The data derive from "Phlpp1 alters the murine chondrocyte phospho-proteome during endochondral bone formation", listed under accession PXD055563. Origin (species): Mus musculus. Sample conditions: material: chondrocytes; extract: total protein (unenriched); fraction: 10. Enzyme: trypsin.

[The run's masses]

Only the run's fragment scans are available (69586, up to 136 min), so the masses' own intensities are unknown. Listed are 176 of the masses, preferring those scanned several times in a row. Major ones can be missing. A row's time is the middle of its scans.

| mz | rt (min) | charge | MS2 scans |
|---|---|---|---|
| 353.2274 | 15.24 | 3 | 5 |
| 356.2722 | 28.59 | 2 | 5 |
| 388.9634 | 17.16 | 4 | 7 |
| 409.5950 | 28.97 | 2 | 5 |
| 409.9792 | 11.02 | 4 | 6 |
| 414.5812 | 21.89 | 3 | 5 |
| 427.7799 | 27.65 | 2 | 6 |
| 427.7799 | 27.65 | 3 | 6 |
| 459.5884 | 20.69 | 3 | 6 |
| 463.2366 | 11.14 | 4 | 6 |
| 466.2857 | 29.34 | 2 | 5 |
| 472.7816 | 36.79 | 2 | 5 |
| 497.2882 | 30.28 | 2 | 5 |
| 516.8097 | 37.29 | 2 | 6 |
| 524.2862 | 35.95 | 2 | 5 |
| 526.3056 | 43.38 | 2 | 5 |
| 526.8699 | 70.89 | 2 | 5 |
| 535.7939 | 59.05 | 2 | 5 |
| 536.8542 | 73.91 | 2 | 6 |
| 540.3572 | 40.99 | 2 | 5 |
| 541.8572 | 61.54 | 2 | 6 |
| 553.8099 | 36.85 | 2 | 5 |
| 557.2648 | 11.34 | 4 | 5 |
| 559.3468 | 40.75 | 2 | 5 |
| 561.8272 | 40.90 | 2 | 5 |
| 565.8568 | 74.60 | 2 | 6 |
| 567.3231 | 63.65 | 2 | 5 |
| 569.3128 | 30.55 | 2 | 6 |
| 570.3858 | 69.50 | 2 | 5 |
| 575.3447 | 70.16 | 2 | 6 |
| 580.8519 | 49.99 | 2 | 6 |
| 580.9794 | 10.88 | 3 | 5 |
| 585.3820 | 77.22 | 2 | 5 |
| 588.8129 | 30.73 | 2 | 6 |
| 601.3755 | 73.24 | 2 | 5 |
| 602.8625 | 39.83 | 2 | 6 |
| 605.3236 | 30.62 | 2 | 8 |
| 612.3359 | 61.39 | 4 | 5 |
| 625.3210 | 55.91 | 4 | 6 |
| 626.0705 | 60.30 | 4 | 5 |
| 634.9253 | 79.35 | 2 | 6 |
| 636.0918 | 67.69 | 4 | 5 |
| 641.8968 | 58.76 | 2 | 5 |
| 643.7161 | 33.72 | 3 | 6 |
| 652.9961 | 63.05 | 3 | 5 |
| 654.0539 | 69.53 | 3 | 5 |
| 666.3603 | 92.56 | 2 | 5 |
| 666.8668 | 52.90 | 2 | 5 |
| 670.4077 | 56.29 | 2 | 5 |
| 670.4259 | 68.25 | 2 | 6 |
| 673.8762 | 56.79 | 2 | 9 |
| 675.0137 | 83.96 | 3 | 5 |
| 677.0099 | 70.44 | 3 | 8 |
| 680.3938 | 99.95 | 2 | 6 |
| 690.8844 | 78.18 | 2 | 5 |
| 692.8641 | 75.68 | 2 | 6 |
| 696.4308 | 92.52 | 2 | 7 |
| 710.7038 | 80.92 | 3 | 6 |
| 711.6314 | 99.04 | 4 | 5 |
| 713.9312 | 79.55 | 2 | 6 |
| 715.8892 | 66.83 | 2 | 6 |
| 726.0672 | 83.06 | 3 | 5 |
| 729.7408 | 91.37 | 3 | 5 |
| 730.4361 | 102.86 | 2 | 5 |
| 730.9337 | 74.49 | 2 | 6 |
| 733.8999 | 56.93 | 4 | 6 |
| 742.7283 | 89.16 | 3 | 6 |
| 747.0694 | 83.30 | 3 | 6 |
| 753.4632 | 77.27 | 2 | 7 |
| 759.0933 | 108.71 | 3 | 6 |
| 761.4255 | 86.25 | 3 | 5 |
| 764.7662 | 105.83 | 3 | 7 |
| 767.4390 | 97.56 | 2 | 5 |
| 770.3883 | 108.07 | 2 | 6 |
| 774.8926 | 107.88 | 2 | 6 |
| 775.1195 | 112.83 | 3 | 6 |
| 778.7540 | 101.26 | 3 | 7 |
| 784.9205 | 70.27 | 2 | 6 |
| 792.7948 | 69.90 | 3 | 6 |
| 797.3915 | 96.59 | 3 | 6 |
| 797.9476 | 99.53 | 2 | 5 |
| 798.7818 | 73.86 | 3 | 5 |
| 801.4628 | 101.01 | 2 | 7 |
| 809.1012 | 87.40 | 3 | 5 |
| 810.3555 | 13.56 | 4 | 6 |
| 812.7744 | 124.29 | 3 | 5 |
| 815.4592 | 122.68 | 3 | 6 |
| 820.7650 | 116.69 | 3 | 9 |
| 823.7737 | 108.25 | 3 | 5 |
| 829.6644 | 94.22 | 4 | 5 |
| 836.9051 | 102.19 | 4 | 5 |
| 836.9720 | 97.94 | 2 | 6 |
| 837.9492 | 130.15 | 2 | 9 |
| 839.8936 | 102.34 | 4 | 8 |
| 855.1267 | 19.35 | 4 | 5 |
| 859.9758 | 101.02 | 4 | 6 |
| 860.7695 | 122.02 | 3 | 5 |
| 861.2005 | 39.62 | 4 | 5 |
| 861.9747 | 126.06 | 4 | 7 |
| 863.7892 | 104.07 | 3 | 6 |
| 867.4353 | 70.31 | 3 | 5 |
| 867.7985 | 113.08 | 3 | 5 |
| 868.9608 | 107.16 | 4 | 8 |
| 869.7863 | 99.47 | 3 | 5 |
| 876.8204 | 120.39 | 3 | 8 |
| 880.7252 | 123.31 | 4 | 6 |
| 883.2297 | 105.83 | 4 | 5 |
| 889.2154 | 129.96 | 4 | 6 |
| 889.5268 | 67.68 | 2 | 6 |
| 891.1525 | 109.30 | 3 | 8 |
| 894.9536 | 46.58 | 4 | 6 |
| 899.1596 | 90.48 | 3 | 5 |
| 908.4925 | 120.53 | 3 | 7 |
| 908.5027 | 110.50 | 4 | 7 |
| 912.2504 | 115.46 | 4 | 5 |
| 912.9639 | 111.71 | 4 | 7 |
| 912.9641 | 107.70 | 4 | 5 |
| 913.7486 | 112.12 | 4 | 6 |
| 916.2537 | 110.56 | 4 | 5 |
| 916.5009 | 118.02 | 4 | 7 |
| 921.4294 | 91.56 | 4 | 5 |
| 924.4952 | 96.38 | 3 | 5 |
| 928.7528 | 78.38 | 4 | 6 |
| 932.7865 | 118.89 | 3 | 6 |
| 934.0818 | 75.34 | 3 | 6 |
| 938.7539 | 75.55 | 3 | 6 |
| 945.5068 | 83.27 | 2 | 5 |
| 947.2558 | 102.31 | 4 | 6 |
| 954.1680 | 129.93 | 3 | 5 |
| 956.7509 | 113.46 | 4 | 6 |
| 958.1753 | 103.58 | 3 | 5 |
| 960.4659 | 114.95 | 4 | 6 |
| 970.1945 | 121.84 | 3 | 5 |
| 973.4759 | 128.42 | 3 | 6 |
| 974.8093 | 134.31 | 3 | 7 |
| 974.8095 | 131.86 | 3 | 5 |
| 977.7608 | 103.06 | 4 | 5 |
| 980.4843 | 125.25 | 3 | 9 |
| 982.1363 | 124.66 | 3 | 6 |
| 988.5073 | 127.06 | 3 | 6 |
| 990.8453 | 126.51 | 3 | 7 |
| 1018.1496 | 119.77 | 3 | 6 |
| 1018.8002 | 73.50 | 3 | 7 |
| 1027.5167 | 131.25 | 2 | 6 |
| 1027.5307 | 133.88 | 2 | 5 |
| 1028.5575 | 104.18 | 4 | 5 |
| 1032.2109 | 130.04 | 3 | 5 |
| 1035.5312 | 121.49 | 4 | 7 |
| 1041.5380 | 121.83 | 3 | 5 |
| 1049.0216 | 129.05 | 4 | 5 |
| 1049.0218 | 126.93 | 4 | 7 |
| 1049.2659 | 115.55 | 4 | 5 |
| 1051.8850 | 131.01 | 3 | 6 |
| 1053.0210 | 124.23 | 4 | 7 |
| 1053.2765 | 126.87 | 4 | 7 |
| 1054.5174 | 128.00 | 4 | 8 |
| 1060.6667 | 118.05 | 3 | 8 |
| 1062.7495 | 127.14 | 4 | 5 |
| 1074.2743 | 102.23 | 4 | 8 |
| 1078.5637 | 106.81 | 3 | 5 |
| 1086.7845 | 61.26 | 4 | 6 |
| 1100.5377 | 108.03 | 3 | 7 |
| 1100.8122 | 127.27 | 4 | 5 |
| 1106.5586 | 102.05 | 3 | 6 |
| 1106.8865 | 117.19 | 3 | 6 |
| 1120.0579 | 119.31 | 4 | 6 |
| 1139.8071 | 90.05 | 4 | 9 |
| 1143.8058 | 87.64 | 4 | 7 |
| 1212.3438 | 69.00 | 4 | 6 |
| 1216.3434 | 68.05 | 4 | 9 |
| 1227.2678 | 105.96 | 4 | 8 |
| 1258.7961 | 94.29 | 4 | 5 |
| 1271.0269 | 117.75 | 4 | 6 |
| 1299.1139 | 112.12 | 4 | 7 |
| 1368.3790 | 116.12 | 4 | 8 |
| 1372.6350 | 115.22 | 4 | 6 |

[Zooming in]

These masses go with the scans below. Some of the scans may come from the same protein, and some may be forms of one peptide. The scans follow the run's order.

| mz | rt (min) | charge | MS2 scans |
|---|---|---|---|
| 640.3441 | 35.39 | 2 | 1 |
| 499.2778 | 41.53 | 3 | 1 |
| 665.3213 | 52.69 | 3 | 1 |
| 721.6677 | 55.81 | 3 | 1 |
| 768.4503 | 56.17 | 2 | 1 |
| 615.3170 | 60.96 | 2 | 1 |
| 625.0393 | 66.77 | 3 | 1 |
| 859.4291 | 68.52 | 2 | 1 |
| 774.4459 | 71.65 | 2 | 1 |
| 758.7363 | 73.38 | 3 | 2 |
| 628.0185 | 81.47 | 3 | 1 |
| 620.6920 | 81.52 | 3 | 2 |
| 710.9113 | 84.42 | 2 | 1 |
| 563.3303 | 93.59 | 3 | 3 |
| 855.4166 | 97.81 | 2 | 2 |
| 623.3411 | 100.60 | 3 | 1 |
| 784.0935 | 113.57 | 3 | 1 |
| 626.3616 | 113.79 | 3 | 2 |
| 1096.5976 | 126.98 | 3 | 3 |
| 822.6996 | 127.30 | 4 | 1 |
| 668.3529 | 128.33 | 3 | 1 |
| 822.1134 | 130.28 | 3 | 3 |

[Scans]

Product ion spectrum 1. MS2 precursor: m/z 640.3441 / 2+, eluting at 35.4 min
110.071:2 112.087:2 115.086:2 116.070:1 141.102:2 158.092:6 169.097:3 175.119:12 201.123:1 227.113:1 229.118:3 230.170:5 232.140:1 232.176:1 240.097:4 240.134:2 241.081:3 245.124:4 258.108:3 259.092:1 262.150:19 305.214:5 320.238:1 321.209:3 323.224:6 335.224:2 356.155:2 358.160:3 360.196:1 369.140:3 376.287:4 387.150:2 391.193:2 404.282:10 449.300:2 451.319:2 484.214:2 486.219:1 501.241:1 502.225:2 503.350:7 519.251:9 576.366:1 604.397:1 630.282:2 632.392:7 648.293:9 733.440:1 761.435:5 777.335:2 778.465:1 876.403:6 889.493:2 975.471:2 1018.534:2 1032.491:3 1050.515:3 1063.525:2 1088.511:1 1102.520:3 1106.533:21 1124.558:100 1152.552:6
Call: (tmtpro)-VVEEQESR
Est. probability: 0.99
From: Complement C4-B (C4b, P01029)
Matched peaks:
mz,ion
262.150,y2
175.119,y1
404.282,b1
519.251,y4
648.293,y5
632.392,b3
503.350,b2
158.092,y1-NH3
876.403,y7
761.435,b4
305.214,whole tag
245.124,y2-NH3
376.287,a1
369.140,internal EEQ-H2O
358.160,internal VEE
777.335,y6
889.493,b5
630.282,y5-H2O
112.087,imm R-NH3
502.225,y4-NH3
391.193,y3
387.150,internal EEQ
1018.534,b6
486.219,internal VEEQ
604.397,a3
733.440,a4
501.241,y4-H2O

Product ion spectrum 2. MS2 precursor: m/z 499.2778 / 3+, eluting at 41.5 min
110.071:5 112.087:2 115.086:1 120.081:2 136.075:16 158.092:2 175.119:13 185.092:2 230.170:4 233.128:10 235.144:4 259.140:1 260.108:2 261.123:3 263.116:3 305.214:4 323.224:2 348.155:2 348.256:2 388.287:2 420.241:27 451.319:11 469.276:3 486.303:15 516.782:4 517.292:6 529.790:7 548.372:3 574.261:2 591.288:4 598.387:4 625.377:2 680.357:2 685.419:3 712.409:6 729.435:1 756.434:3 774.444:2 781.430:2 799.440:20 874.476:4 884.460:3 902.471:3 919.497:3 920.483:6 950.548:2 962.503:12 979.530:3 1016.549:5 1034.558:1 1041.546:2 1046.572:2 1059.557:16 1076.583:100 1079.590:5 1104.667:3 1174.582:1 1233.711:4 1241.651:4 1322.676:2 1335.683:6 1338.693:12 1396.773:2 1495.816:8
Call: (tmtpro)-DPYSSRPLTR
Est. probability: 0.99
From: Procollagen galactosyltransferase 2 (Colgalt2, Q6NVG7)
Matched peaks:
mz,ion
1076.583,y9
420.241,b1
799.440,y7-NH3
1059.557,y9-NH3
136.075,imm Y
486.303,y4
175.119,y1
962.503,y8-NH3
233.128,internal PY-CO
1495.816,p
529.790,y9-H2O++
712.409,y6-NH3
517.292,b2
591.288,internal PYSSR
305.214,whole tag
235.144,y4-NH3++
261.123,internal PY
469.276,y4-NH3
979.530,y8
680.357,b3
158.092,y1-NH3
625.377,y5-NH3
112.087,imm R-NH3
348.155,internal PYS
729.435,y6
259.140,y2-NH3

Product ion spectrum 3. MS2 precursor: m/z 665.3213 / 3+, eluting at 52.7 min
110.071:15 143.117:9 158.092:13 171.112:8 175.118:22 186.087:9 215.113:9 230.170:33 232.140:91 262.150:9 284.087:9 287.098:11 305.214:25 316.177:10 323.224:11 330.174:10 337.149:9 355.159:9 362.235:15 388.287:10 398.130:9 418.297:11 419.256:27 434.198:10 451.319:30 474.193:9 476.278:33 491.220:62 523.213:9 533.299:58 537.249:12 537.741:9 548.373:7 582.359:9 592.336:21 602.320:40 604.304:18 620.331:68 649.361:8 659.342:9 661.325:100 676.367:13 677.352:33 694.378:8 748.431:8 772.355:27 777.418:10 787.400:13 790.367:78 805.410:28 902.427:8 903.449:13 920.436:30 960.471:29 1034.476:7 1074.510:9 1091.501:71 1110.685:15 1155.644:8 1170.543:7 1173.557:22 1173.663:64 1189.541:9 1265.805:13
Call: (tmtpro)-GGGGSGQDNGLEGLGSDGR
Est. probability: 0.99
From: U1 small nuclear ribonucleoprotein 70 kDa (Snrnp70, Q62376)
Matched peaks:
mz,ion
661.325,y7
232.140,y2
790.367,y8
1091.501,b10
620.331,b5
491.220,y5
533.299,b4
602.320,b5-H2O
677.352,b6
476.278,b3
920.436,b8
960.471,y10
805.410,b7
419.256,b2
772.355,y8-H2O
305.214,whole tag
175.118,y1
592.336,a5
604.304,y6
362.235,b1
903.449,y9
158.092,y1-NH3
787.400,b7-H2O
287.098,internal DNG
434.198,y4
777.418,a7
1074.510,y11
186.087,internal GQ
215.113,y2-NH3
659.342,b6-H2O
143.117,internal GL-CO
1189.541,y12
474.193,y5-NH3
902.427,b8-H2O
649.361,a6
171.112,internal GL
1034.476,b9

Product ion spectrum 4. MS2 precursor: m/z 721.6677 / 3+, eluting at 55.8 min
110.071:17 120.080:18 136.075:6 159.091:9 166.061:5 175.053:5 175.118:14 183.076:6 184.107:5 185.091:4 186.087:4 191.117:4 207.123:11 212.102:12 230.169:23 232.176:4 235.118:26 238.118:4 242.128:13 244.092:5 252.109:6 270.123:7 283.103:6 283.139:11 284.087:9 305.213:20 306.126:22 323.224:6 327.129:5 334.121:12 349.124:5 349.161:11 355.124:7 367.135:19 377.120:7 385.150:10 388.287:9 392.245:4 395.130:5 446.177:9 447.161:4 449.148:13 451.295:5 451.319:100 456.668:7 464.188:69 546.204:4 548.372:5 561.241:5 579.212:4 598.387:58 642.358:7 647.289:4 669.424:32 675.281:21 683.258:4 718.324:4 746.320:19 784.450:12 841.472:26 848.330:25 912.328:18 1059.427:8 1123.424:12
Call: M(ox)WDPHNDPNAQGDAFK(tmtpro)
Est. probability: 0.80
Next best: MW(ox)DPHNDPNAQGDAFK(tmtpro) 0.15
These differ only in where the modification sits.
From: U1 small nuclear ribonucleoprotein 70 kDa (Snrnp70, Q62376)
Matched peaks (first sequence):
mz,ion
451.319,y1
464.188,internal DPHN
598.387,y2
669.424,y3
841.472,y5
235.118,internal PH
848.330,b15-NH3++
306.126,a2
675.281,internal PHNDPN
305.213,whole tag
367.135,internal HND
120.080,imm F
912.328,b7
110.071,imm H
449.148,b3
784.450,y4
334.121,b2
212.102,internal PN
1123.424,b9
283.139,internal PNA
207.123,internal PH-CO
349.161,internal PHN
385.150,b3-CH4SO
159.091,imm W
1059.427,b9-CH4SO
270.123,b2-CH4SO
456.668,b7++
252.109,internal HN
327.129,internal NDP
184.107,internal PN-CO
244.092,internal GDA
561.241,internal PHNDP
546.204,b4
683.258,b5
186.087,internal NA

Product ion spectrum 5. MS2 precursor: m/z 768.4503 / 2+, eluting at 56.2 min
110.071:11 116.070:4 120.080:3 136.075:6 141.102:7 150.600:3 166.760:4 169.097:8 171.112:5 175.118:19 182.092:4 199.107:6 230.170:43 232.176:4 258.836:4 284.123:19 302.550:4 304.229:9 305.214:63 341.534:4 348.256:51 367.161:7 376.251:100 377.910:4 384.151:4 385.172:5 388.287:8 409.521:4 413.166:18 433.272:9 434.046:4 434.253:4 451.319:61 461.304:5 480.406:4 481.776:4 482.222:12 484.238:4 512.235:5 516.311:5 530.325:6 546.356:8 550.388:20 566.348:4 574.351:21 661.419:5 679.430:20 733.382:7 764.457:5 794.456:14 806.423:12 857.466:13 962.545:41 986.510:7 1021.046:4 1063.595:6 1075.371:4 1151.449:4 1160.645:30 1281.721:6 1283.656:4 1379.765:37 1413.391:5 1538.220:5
Call: (tmtpro)-APTPADEVK(tmtpro)
Est. probability: 0.99
From: Retinoic acid early-inducible protein 1-delta (Raet1d, Q9JI58)
Matched peaks:
mz,ion
376.251,b1
305.214,whole tag
451.319,y1
348.256,a1
962.545,y6
1160.645,y8
574.351,b3
679.430,y3
550.388,y2
284.123,internal PAD
413.166,internal PADE
794.456,y4
857.466,b6
482.222,internal PTPAD
546.356,a3
169.097,internal PA
141.102,internal PA-CO
986.510,b7
199.107,internal PT
1063.595,y7
512.235,internal PADEV
171.112,internal PT-CO
661.419,y3-H2O
385.172,internal TPAD
481.776,y6++

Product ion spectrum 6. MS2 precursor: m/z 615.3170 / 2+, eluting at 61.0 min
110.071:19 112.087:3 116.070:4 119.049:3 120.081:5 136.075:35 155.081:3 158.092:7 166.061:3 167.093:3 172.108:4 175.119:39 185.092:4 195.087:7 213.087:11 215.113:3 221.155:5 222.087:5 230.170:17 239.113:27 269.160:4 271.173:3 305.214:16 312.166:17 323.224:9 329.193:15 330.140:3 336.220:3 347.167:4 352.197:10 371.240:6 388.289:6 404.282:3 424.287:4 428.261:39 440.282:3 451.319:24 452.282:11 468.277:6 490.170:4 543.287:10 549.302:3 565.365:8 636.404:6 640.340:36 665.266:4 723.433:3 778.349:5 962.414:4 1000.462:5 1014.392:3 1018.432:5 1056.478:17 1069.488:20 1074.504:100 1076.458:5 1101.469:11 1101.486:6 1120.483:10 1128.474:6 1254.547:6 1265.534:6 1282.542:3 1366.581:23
Call: (tmtpro)-FLASC(cam)GDR
Est. probability: 0.90
From: Transducin beta-like protein 2 (Tbl2, Q9R099)
Matched peaks:
mz,ion
175.119,y1
305.214,whole tag
452.282,b1
565.365,b2
158.092,y1-NH3
636.404,b3
120.081,imm F
778.349,y7
490.170,y4-NH3
424.287,a1
347.167,y3
665.266,y6
723.433,b4
112.087,imm R-NH3
330.140,y3-NH3

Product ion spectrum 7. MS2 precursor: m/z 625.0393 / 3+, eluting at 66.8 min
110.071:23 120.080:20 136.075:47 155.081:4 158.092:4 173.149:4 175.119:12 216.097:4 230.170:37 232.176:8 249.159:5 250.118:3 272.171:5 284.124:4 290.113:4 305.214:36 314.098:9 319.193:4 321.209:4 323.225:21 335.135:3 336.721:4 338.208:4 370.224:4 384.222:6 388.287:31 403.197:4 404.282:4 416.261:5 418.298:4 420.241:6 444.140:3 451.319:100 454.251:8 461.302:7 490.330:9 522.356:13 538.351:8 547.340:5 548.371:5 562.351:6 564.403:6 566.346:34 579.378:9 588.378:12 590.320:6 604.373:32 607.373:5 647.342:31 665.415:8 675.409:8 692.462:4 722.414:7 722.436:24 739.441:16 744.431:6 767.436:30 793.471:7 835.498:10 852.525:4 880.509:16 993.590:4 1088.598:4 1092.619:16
Call: K(tmtpro)GNYILSAGVDK(tmtpro)
Est. probability: 0.95
Next best: (tmtpro)-KGNYILSAGVDK(tmtpro) 0.05
These differ only in where the modification sits.
From: F-box-like/WD repeat-containing protein TBL1X (Tbl1x, Q9QXE7)
Matched peaks (first sequence):
mz,ion
451.319,y1
136.075,imm Y
305.214,whole tag
566.346,y2
604.373,b3
767.436,b4
722.436,y4
739.441,a4
490.330,b2
665.415,y3
793.471,y5
384.222,b4++
216.097,internal SAG
335.135,internal GNY

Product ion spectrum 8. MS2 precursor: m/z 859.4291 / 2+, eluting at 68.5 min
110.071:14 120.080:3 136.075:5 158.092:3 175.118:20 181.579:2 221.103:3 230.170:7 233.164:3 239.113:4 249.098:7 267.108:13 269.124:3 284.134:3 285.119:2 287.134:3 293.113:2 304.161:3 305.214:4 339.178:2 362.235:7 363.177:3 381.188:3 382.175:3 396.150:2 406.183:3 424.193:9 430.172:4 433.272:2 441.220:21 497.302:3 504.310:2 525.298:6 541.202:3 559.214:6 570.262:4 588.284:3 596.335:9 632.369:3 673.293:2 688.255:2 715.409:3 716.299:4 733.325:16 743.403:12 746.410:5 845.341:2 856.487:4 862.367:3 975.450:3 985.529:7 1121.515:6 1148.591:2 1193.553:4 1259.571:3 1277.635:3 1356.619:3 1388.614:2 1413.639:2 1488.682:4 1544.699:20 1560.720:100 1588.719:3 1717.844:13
Call: (tmtpro)-GYAFIEYEHER
Est. probability: 0.99
From: U1 small nuclear ribonucleoprotein 70 kDa (Snrnp70, Q62376)
Matched peaks:
mz,ion
441.220,y3
175.118,y1
733.325,y5
110.071,imm H
267.108,internal EH
1717.844,p
743.403,b4
424.193,y3-NH3
596.335,b3
362.235,b1
985.529,b6
249.098,internal EH-H2O
525.298,b2
559.214,internal EYEH
136.075,imm Y
856.487,b5
716.299,y5-NH3
239.113,internal EH-CO
570.262,y4
430.172,internal YEH
305.214,whole tag
1193.553,y9
1277.635,b8
304.161,y2
120.080,imm F
1356.619,y10
497.302,a2
158.092,y1-NH3
287.134,y2-NH3
862.367,y6
975.450,y7
382.175,internal YAF
715.409,a4
845.341,y6-NH3
396.150,internal EHE
1148.591,b7
293.113,internal EY

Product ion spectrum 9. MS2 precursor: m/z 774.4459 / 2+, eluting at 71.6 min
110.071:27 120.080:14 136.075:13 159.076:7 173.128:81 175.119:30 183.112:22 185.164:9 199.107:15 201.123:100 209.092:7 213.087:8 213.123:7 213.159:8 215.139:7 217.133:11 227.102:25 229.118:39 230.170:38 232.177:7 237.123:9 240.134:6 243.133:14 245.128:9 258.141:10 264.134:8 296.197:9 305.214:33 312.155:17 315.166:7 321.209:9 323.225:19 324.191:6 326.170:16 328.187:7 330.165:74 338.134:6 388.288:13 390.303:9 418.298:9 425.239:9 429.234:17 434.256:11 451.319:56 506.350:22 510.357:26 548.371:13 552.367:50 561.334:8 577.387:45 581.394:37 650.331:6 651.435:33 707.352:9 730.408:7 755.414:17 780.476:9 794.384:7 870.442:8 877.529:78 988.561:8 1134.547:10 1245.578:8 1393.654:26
Call: TVEVLEPEVTK(tmtpro)
Est. probability: 0.99
From: Cytoplasmic FMR1-interacting protein 1 (Cyfip1, Q7TMB8) (or a close relative)
Matched peaks:
mz,ion
201.123,b2
173.128,a2
877.529,y5
330.165,b3
451.319,y1
552.367,y2
229.118,internal VE
305.214,whole tag
651.435,y3
227.102,internal EP
183.112,b2-H2O
312.155,b3-H2O
429.234,b4
326.170,internal PEV
199.107,internal EP-CO
243.133,internal LE
780.476,y4
185.164,internal VL-CO
213.159,internal VL
988.561,y6-H2O
215.139,internal LE-CO
328.187,internal VEV
209.092,internal EP-H2O

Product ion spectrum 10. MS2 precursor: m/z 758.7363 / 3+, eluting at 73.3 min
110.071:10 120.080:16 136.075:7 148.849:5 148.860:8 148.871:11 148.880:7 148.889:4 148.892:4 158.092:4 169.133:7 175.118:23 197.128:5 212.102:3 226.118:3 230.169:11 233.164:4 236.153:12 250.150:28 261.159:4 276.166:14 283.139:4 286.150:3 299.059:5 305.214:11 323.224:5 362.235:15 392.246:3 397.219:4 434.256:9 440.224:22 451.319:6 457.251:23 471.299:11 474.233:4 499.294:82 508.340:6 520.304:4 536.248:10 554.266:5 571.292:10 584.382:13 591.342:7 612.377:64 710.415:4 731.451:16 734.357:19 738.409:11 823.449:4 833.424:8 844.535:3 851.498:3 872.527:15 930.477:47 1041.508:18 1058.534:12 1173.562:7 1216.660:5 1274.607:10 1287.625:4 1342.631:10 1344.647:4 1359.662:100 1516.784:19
Call: (tmtpro)-GHIFVQTDQPIYNPGQR
Est. probability: 0.90
From: Complement C4-B (C4b, P01029) (or a close relative)
Matched peaks:
mz,ion
499.294,b2
612.377,b3
250.150,b2++
457.251,y4
175.118,y1
440.224,y4-NH3
734.357,y6
120.080,imm F
362.235,b1
584.382,a3
471.299,a2
305.214,whole tag
110.071,imm H
571.292,y5
136.075,imm Y
554.266,y5-NH3
283.139,internal PGQ
158.092,y1-NH3
233.164,internal IF-CO
261.159,internal IF
212.102,internal NP
286.150,y5++
226.118,internal QP

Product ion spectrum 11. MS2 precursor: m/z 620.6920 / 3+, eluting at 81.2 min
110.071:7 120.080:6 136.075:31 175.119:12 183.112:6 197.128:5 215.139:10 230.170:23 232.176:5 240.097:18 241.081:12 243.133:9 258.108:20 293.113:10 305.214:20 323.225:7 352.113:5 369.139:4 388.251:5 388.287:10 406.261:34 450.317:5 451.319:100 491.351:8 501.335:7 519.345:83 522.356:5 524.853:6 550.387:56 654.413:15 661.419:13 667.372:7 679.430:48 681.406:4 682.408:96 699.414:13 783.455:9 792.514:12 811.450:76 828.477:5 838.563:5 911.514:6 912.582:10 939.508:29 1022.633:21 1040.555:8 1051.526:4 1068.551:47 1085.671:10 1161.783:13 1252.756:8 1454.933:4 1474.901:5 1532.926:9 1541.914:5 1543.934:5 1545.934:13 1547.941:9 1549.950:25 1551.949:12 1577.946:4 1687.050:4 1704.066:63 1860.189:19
Call: (tmtpro)-TLYEQEIEVK(tmtpro)
Est. probability: 0.99
From: Procollagen galactosyltransferase 2 (Colgalt2, Q6NVG7)
Matched peaks:
mz,ion
451.319,y1
682.408,b3
519.345,b2
811.450,b4
550.387,y2
679.430,y3
1068.551,b6
406.261,b1
136.075,imm Y
939.508,b5
305.214,whole tag
258.108,internal EQ
240.097,internal EQ-H2O
654.413,a3
661.419,y3-H2O
792.514,y4
293.113,internal YE
215.139,internal EI-CO
243.133,internal EI
783.455,a4
1040.555,a6
491.351,a2
501.335,b2-H2O
911.514,a5
388.251,y4-NH3++
1051.526,b6-NH3

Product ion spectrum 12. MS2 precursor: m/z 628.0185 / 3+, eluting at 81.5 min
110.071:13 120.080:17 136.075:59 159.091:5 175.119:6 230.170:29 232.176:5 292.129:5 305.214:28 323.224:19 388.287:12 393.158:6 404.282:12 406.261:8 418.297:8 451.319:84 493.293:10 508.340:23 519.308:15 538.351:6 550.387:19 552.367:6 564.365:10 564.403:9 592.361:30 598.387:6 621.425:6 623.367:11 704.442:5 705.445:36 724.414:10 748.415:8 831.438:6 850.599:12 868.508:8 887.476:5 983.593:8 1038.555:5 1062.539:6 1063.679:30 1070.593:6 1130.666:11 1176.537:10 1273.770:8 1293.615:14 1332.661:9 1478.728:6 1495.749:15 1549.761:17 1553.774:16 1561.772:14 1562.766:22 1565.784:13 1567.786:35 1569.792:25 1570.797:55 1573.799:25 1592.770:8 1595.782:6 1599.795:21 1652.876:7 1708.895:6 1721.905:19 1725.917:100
Call: no peptide assigned

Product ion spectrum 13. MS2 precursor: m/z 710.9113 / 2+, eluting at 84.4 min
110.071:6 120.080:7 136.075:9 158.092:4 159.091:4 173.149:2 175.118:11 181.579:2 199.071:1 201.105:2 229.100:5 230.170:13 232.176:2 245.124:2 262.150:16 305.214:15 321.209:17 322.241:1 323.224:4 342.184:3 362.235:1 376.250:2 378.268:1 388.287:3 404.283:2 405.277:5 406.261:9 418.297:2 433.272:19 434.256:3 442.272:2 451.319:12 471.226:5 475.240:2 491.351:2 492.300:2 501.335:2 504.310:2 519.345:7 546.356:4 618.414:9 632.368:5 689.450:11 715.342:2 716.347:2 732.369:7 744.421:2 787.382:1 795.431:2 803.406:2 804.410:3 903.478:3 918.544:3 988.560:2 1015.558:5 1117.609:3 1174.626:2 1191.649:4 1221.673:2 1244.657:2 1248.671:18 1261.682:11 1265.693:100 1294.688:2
Call: (tmtpro)-TIVAPMLESR
Est. probability: 0.99
From: Procollagen galactosyltransferase 2 (Colgalt2, Q6NVG7)
Matched peaks:
mz,ion
262.150,y2
305.214,whole tag
175.118,y1
689.450,b4
618.414,b3
406.261,b1
732.369,y6
519.345,b2
1015.558,y9
471.226,internal PMLE
158.092,y1-NH3
342.184,internal PML
803.406,y7
491.351,a2
715.342,y6-NH3
501.335,b2-H2O
245.124,y2-NH3
378.268,a1

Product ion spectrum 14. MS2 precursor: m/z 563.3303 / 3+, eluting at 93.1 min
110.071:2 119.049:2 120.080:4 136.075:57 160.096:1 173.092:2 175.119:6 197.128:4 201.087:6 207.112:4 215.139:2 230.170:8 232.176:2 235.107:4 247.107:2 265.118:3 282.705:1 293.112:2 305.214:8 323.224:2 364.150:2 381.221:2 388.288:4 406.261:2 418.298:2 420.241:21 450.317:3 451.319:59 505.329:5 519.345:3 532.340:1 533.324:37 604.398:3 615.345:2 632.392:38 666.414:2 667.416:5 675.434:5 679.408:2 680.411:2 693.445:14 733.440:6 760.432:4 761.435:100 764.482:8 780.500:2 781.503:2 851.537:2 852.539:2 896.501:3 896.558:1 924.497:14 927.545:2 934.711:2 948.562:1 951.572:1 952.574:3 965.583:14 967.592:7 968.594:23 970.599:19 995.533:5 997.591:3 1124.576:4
Call: (tmtpro)-DIVEYAELK(tmtpro)
Est. probability: 0.99
From: Cytoplasmic FMR1-interacting protein 1 (Cyfip1, Q7TMB8)
Matched peaks:
mz,ion
761.435,b4
451.319,y1
136.075,imm Y
632.392,b3
533.324,b2
420.241,b1
693.445,y3
924.497,b5
305.214,whole tag
764.482,y4
733.440,a4
201.087,internal AE
995.533,b6
675.434,y3-H2O
505.329,a2
207.112,internal YA-CO
235.107,internal YA
1124.576,b7
896.501,a5
604.398,a3
265.118,internal EY-CO
173.092,internal AE-CO
364.150,internal EYA
293.112,internal EY
927.545,y5
282.705,y2++

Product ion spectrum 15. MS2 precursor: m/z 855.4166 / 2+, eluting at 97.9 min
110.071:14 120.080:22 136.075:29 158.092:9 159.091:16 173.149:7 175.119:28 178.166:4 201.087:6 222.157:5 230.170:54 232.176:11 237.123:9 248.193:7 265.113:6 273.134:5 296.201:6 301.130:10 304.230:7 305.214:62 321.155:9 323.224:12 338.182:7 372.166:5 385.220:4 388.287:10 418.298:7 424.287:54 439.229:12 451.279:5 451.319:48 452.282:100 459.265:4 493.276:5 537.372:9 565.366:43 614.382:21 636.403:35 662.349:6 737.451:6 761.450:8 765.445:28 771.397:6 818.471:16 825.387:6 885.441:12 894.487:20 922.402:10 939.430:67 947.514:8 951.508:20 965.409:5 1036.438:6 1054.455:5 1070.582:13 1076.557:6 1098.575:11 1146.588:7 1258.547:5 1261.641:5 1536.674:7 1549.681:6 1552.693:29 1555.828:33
Call: (tmtpro)-FFGN(deam)NWAETYR
Est. probability: 0.99
From: Aflatoxin B1 aldehyde reductase member 2 (Akr7a2, Q8CG76)
Matched peaks:
mz,ion
452.282,b1
939.430,y7
305.214,whole tag
424.287,a1
136.075,imm Y
175.119,y1
120.080,imm F
159.091,imm W
439.229,y3
885.441,b5
922.402,y7-NH3
158.092,y1-NH3
321.155,y2-NH3
338.182,y2
771.397,b4
1036.438,y8-H2O
825.387,y6
1054.455,y8
372.166,internal NWA
1258.547,y10

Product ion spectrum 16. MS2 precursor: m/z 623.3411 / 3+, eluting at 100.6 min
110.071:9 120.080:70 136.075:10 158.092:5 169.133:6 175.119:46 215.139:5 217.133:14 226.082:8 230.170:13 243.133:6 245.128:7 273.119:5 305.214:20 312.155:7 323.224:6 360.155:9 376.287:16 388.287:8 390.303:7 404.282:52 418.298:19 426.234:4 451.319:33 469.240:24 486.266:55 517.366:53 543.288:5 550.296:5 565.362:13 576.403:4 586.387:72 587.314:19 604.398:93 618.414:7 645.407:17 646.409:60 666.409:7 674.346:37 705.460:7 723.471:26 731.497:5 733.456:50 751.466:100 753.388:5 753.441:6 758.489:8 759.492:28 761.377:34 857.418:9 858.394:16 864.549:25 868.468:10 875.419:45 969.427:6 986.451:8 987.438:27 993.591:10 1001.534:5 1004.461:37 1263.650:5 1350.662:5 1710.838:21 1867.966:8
Call: (tmtpro)-VISFIENSSTPVDR
Est. probability: 0.99
From: TBC1 domain family member 23 (Tbc1d23, Q8K0F1)
Matched peaks:
mz,ion
751.466,b4
604.398,b3
586.387,b3-H2O
120.080,imm F
486.266,y4
517.366,b2
404.282,b1
733.456,b4-H2O
175.119,y1
875.419,y8
1004.461,y9
674.346,y6
761.377,y7
987.438,y9-NH3
723.471,a4
864.549,b5
469.240,y4-NH3
305.214,whole tag
587.314,y5
858.394,y8-NH3
376.287,a1
993.591,b6
986.451,y9-H2O
312.155,internal PVD
243.133,internal IE
158.092,y1-NH3
273.119,y2-NH3
215.139,internal IE-CO
576.403,a3

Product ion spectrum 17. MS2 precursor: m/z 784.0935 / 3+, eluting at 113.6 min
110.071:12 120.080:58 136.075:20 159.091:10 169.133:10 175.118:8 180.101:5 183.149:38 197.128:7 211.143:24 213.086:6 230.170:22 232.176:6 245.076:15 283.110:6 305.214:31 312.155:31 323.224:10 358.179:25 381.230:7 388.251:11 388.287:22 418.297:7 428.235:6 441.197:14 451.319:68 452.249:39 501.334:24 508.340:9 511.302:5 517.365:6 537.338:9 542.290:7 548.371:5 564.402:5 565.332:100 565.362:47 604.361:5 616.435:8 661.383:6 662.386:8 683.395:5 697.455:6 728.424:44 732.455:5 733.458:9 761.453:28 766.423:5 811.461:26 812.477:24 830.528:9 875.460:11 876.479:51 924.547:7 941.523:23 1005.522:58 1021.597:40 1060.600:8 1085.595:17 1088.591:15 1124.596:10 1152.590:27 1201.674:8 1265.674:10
Call: (tmtpro)-M(ox)LPVDEFLPIM(ox)YNK(tmtpro)
Est. probability: 0.99
From: Procollagen galactosyltransferase 2 (Colgalt2, Q6NVG7)
Matched peaks:
mz,ion
565.332,b2
451.319,y1
120.080,imm F
1005.522,b6
876.479,b5
565.362,y2
728.424,y3
1021.597,y6-CH4SO
452.249,b1
183.149,internal LP-CO
312.155,internal PVD
305.214,whole tag
761.453,b4
1152.590,b7
811.461,y4-CH4SO
358.179,internal PIM(ox)
812.477,b5-CH4SO
211.143,internal LP
501.334,b2-CH4SO
941.523,b6-CH4SO
136.075,imm Y
1085.595,y6
245.076,internal DE
1088.591,b7-CH4SO
441.197,internal PVDE
875.460,y4
1265.674,b8
1124.596,a7
169.133,internal PV-CO
733.458,a4
537.338,a2
1201.674,b8-CH4SO
662.386,b3
197.128,internal PV
924.547,y5-CH4SO
697.455,b4-CH4SO

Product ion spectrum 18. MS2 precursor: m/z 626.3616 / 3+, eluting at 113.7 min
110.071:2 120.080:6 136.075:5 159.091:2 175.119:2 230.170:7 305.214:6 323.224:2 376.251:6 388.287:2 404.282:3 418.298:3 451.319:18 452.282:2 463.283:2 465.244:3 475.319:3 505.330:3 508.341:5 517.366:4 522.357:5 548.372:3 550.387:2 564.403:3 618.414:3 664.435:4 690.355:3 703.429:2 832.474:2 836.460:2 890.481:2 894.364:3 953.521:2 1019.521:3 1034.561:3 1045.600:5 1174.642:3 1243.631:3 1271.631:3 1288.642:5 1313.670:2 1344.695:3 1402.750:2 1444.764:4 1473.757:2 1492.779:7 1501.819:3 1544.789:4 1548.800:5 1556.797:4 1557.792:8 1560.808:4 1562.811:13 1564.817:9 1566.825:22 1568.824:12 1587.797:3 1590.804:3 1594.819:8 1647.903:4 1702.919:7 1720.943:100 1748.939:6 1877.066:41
Call: no reliable match

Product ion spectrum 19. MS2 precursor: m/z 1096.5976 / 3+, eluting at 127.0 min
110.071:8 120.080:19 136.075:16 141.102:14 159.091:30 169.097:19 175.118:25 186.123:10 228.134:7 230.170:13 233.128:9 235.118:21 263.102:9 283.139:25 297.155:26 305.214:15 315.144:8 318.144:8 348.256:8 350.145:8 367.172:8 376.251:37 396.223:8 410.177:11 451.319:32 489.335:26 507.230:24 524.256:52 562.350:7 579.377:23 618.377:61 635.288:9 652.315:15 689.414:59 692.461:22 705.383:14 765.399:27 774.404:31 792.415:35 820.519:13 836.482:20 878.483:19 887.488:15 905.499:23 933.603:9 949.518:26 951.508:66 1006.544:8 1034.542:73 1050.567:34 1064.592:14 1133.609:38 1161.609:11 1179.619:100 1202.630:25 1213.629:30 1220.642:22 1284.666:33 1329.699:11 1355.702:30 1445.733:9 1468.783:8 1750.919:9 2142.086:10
Call: (tmtpro)-ANTNSLEVSWGAVATADSYLLQLQK(tmtpro)
Est. probability: 0.99
From: Host cell factor 1 (Hcfc1, Q61191)
Matched peaks:
mz,ion
1034.542,b7
1133.609,b8
376.251,b1
792.415,b5
451.319,y1
774.404,b5-H2O
159.091,imm W
1202.630,b9-H2O
905.499,b6
579.377,y2
1220.642,b9
692.461,y3
136.075,imm Y
887.488,b6-H2O
305.214,whole tag
705.383,b4
820.519,y4
933.603,y5
1445.733,b11-H2O
315.144,internal WGA
348.256,a1
1006.544,a7
228.134,internal GAV
562.350,y2-NH3

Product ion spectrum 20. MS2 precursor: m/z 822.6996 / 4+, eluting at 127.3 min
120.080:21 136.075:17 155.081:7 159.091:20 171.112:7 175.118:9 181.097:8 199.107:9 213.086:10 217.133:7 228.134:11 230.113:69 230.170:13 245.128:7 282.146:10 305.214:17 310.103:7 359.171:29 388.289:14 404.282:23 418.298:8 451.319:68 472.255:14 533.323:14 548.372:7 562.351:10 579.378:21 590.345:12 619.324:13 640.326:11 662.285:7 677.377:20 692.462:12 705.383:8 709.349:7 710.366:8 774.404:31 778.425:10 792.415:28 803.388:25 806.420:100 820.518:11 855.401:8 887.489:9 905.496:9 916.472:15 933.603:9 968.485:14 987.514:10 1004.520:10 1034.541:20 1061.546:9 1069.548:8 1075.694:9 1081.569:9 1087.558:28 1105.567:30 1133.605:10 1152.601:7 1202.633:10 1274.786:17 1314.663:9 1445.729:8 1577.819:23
The same neutral mass as scan 19, in a different charge state and at about the same time. The peaks in common include scan 19's b6, b7, b8, y1, y2, y3, y4 and y5.
Call: (tmtpro)-ANTNSLEVSWGAVATADSYLLQLQK(tmtpro)
Est. probability: 0.90
From: Host cell factor 1 (Hcfc1, Q61191)
Matched peaks:
mz,ion
451.319,y1
774.404,b5-H2O
792.415,b5
579.378,y2
1034.541,b7
159.091,imm W
305.214,whole tag
136.075,imm Y
692.462,y3
820.518,y4
228.134,internal GAV
1133.605,b8
562.351,y2-NH3
1202.633,b9-H2O
905.496,b6
887.489,b6-H2O
933.603,y5
1445.729,b11-H2O
705.383,b4

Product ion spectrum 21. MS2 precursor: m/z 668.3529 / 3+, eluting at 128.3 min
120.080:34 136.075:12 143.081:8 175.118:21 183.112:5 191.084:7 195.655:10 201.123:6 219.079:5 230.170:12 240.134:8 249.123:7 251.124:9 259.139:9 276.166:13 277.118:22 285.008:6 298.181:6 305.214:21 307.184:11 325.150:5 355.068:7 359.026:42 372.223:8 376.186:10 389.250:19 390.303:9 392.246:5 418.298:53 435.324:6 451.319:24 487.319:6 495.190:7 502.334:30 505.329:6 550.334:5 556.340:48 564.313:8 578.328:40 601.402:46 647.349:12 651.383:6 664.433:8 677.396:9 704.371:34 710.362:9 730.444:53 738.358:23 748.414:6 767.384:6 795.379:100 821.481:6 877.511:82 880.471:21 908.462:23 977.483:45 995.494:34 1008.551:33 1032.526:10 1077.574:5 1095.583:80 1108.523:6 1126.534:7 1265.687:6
Call: (tmtpro)-LC(cam)C(cam)GLSMFEVILTR
Est. probability: 0.99
From: Cytoplasmic FMR1-interacting protein 1 (Cyfip1, Q7TMB8) (or a close relative)
Matched peaks:
mz,ion
795.379,b4
877.511,y7
1095.583,y9
730.444,y6
418.298,b1
601.402,y5
977.483,b6-H2O
578.328,b2
995.494,b6
120.080,imm F
1008.551,y8
502.334,y4
908.462,b5
738.358,b3
277.118,internal FE
175.118,y1
880.471,a5
305.214,whole tag
389.250,y3
276.166,y2
376.186,internal FEV
390.303,a1
710.362,a3
259.139,y2-NH3
372.223,y3-NH3
249.123,internal FE-CO
1126.534,b7
191.084,internal SM-CO
495.190,internal SMFE
1265.687,y11
1108.523,b7-H2O
767.384,a4
201.123,internal LS
183.112,internal LS-H2O
550.334,a2
1077.574,y9-H2O
219.079,internal SM

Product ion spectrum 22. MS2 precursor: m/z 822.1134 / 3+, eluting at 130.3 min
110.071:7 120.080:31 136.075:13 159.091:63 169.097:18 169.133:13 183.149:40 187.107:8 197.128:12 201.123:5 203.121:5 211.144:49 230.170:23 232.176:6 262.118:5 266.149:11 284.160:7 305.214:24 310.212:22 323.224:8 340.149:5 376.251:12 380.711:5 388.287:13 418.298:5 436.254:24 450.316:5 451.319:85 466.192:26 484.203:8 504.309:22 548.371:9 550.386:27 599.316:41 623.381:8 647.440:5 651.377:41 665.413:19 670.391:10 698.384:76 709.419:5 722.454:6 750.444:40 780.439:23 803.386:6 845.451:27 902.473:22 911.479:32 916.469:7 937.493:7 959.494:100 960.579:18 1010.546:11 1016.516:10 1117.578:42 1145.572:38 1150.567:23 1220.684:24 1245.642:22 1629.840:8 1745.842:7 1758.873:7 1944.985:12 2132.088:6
Call: (tmtpro)-MYVFGGWVPLVMDDVK(tmtpro)
Est. probability: 0.99
From: Host cell factor 1 (Hcfc1, Q61191)
Matched peaks:
mz,ion
959.494,b6
451.319,y1
698.384,b3
159.091,imm W
211.144,internal PL
1117.578,a7
599.316,b2
651.377,y9-H2O++
183.149,internal PL-CO
1145.572,b7
911.479,y5
120.080,imm F
550.386,y2
845.451,b4
436.254,b1
305.214,whole tag
1220.684,y8
780.439,y4
902.473,b5
310.212,internal VPL
665.413,y3
136.075,imm Y
169.133,internal VP-CO
197.128,internal VP
1010.546,y6
670.391,a3
262.118,internal FGG

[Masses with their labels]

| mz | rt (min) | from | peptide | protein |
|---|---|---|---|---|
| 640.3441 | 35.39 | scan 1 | (tmtpro)-VVEEQESR | C4b |
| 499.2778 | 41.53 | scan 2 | (tmtpro)-DPYSSRPLTR | Colgalt2 |
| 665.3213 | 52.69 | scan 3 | (tmtpro)-GGGGSGQDNGLEGLGSDGR | Snrnp70 |
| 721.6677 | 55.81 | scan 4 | M(ox)WDPHNDPNAQGDAFK(tmtpro) (site uncertain) | Snrnp70 |
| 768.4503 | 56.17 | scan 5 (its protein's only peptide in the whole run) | (tmtpro)-APTPADEVK(tmtpro) | Raet1d (rests on one peptide) |
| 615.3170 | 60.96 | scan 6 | (tmtpro)-FLASC(cam)GDR | Tbl2 |
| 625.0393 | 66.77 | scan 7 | K(tmtpro)GNYILSAGVDK(tmtpro) (site uncertain) | Tbl1x |
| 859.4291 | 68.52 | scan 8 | (tmtpro)-GYAFIEYEHER | Snrnp70 |
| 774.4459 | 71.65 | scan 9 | TVEVLEPEVTK(tmtpro) | Cyfip1 (or a close relative) |
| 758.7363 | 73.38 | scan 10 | (tmtpro)-GHIFVQTDQPIYNPGQR | C4b (or a close relative) |
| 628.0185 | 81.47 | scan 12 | unassigned | - |
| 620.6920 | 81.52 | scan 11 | (tmtpro)-TLYEQEIEVK(tmtpro) | Colgalt2 |
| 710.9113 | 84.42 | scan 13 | (tmtpro)-TIVAPMLESR | Colgalt2 |
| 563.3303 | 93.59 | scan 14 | (tmtpro)-DIVEYAELK(tmtpro) | Cyfip1 |
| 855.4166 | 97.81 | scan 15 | (tmtpro)-FFGN(deam)NWAETYR | Akr7a2 |
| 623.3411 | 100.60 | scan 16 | (tmtpro)-VISFIENSSTPVDR | Tbc1d23 |
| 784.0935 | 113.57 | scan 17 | (tmtpro)-M(ox)LPVDEFLPIM(ox)YNK(tmtpro) | Colgalt2 |
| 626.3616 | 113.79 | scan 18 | unassigned | - |
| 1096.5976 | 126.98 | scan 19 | (tmtpro)-ANTNSLEVSWGAVATADSYLLQLQK(tmtpro) | Hcfc1 |
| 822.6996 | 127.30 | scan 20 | (tmtpro)-ANTNSLEVSWGAVATADSYLLQLQK(tmtpro) | Hcfc1 |
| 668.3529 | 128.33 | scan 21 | (tmtpro)-LC(cam)C(cam)GLSMFEVILTR | Cyfip1 (or a close relative) |
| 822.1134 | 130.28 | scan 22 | (tmtpro)-MYVFGGWVPLVMDDVK(tmtpro) | Hcfc1 |

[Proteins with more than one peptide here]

- Scans 1 and 10: 2 peptides of Complement C4-B (C4b, P01029). These scans cover residues 137-153 and 1452-1459 of its 1738 residues. 1 of the peptides could also come from a close relative.
- Scans 2, 11, 13 and 17: 4 peptides of Procollagen galactosyltransferase 2 (Colgalt2, Q6NVG7). These scans cover residues 186-195, 361-370, 398-407 and 518-531 of its 625 residues.
- Scans 3, 4 and 8: 3 peptides of U1 small nuclear ribonucleoprotein 70 kDa (Snrnp70, Q62376). These scans cover residues 88-103, 145-155 and 404-422 of its 448 residues.
- Scans 9, 14 and 21: 3 peptides of Cytoplasmic FMR1-interacting protein 1 (Cyfip1, Q7TMB8). These scans cover residues 111-121, 982-990 and 1086-1099 of its 1253 residues. 2 of the peptides could also come from a close relative.
- Scans 19, 20 and 22: 2 peptides of Host cell factor 1 (Hcfc1, Q61191). These scans cover residues 267-282 and 375-399 of its 2045 residues.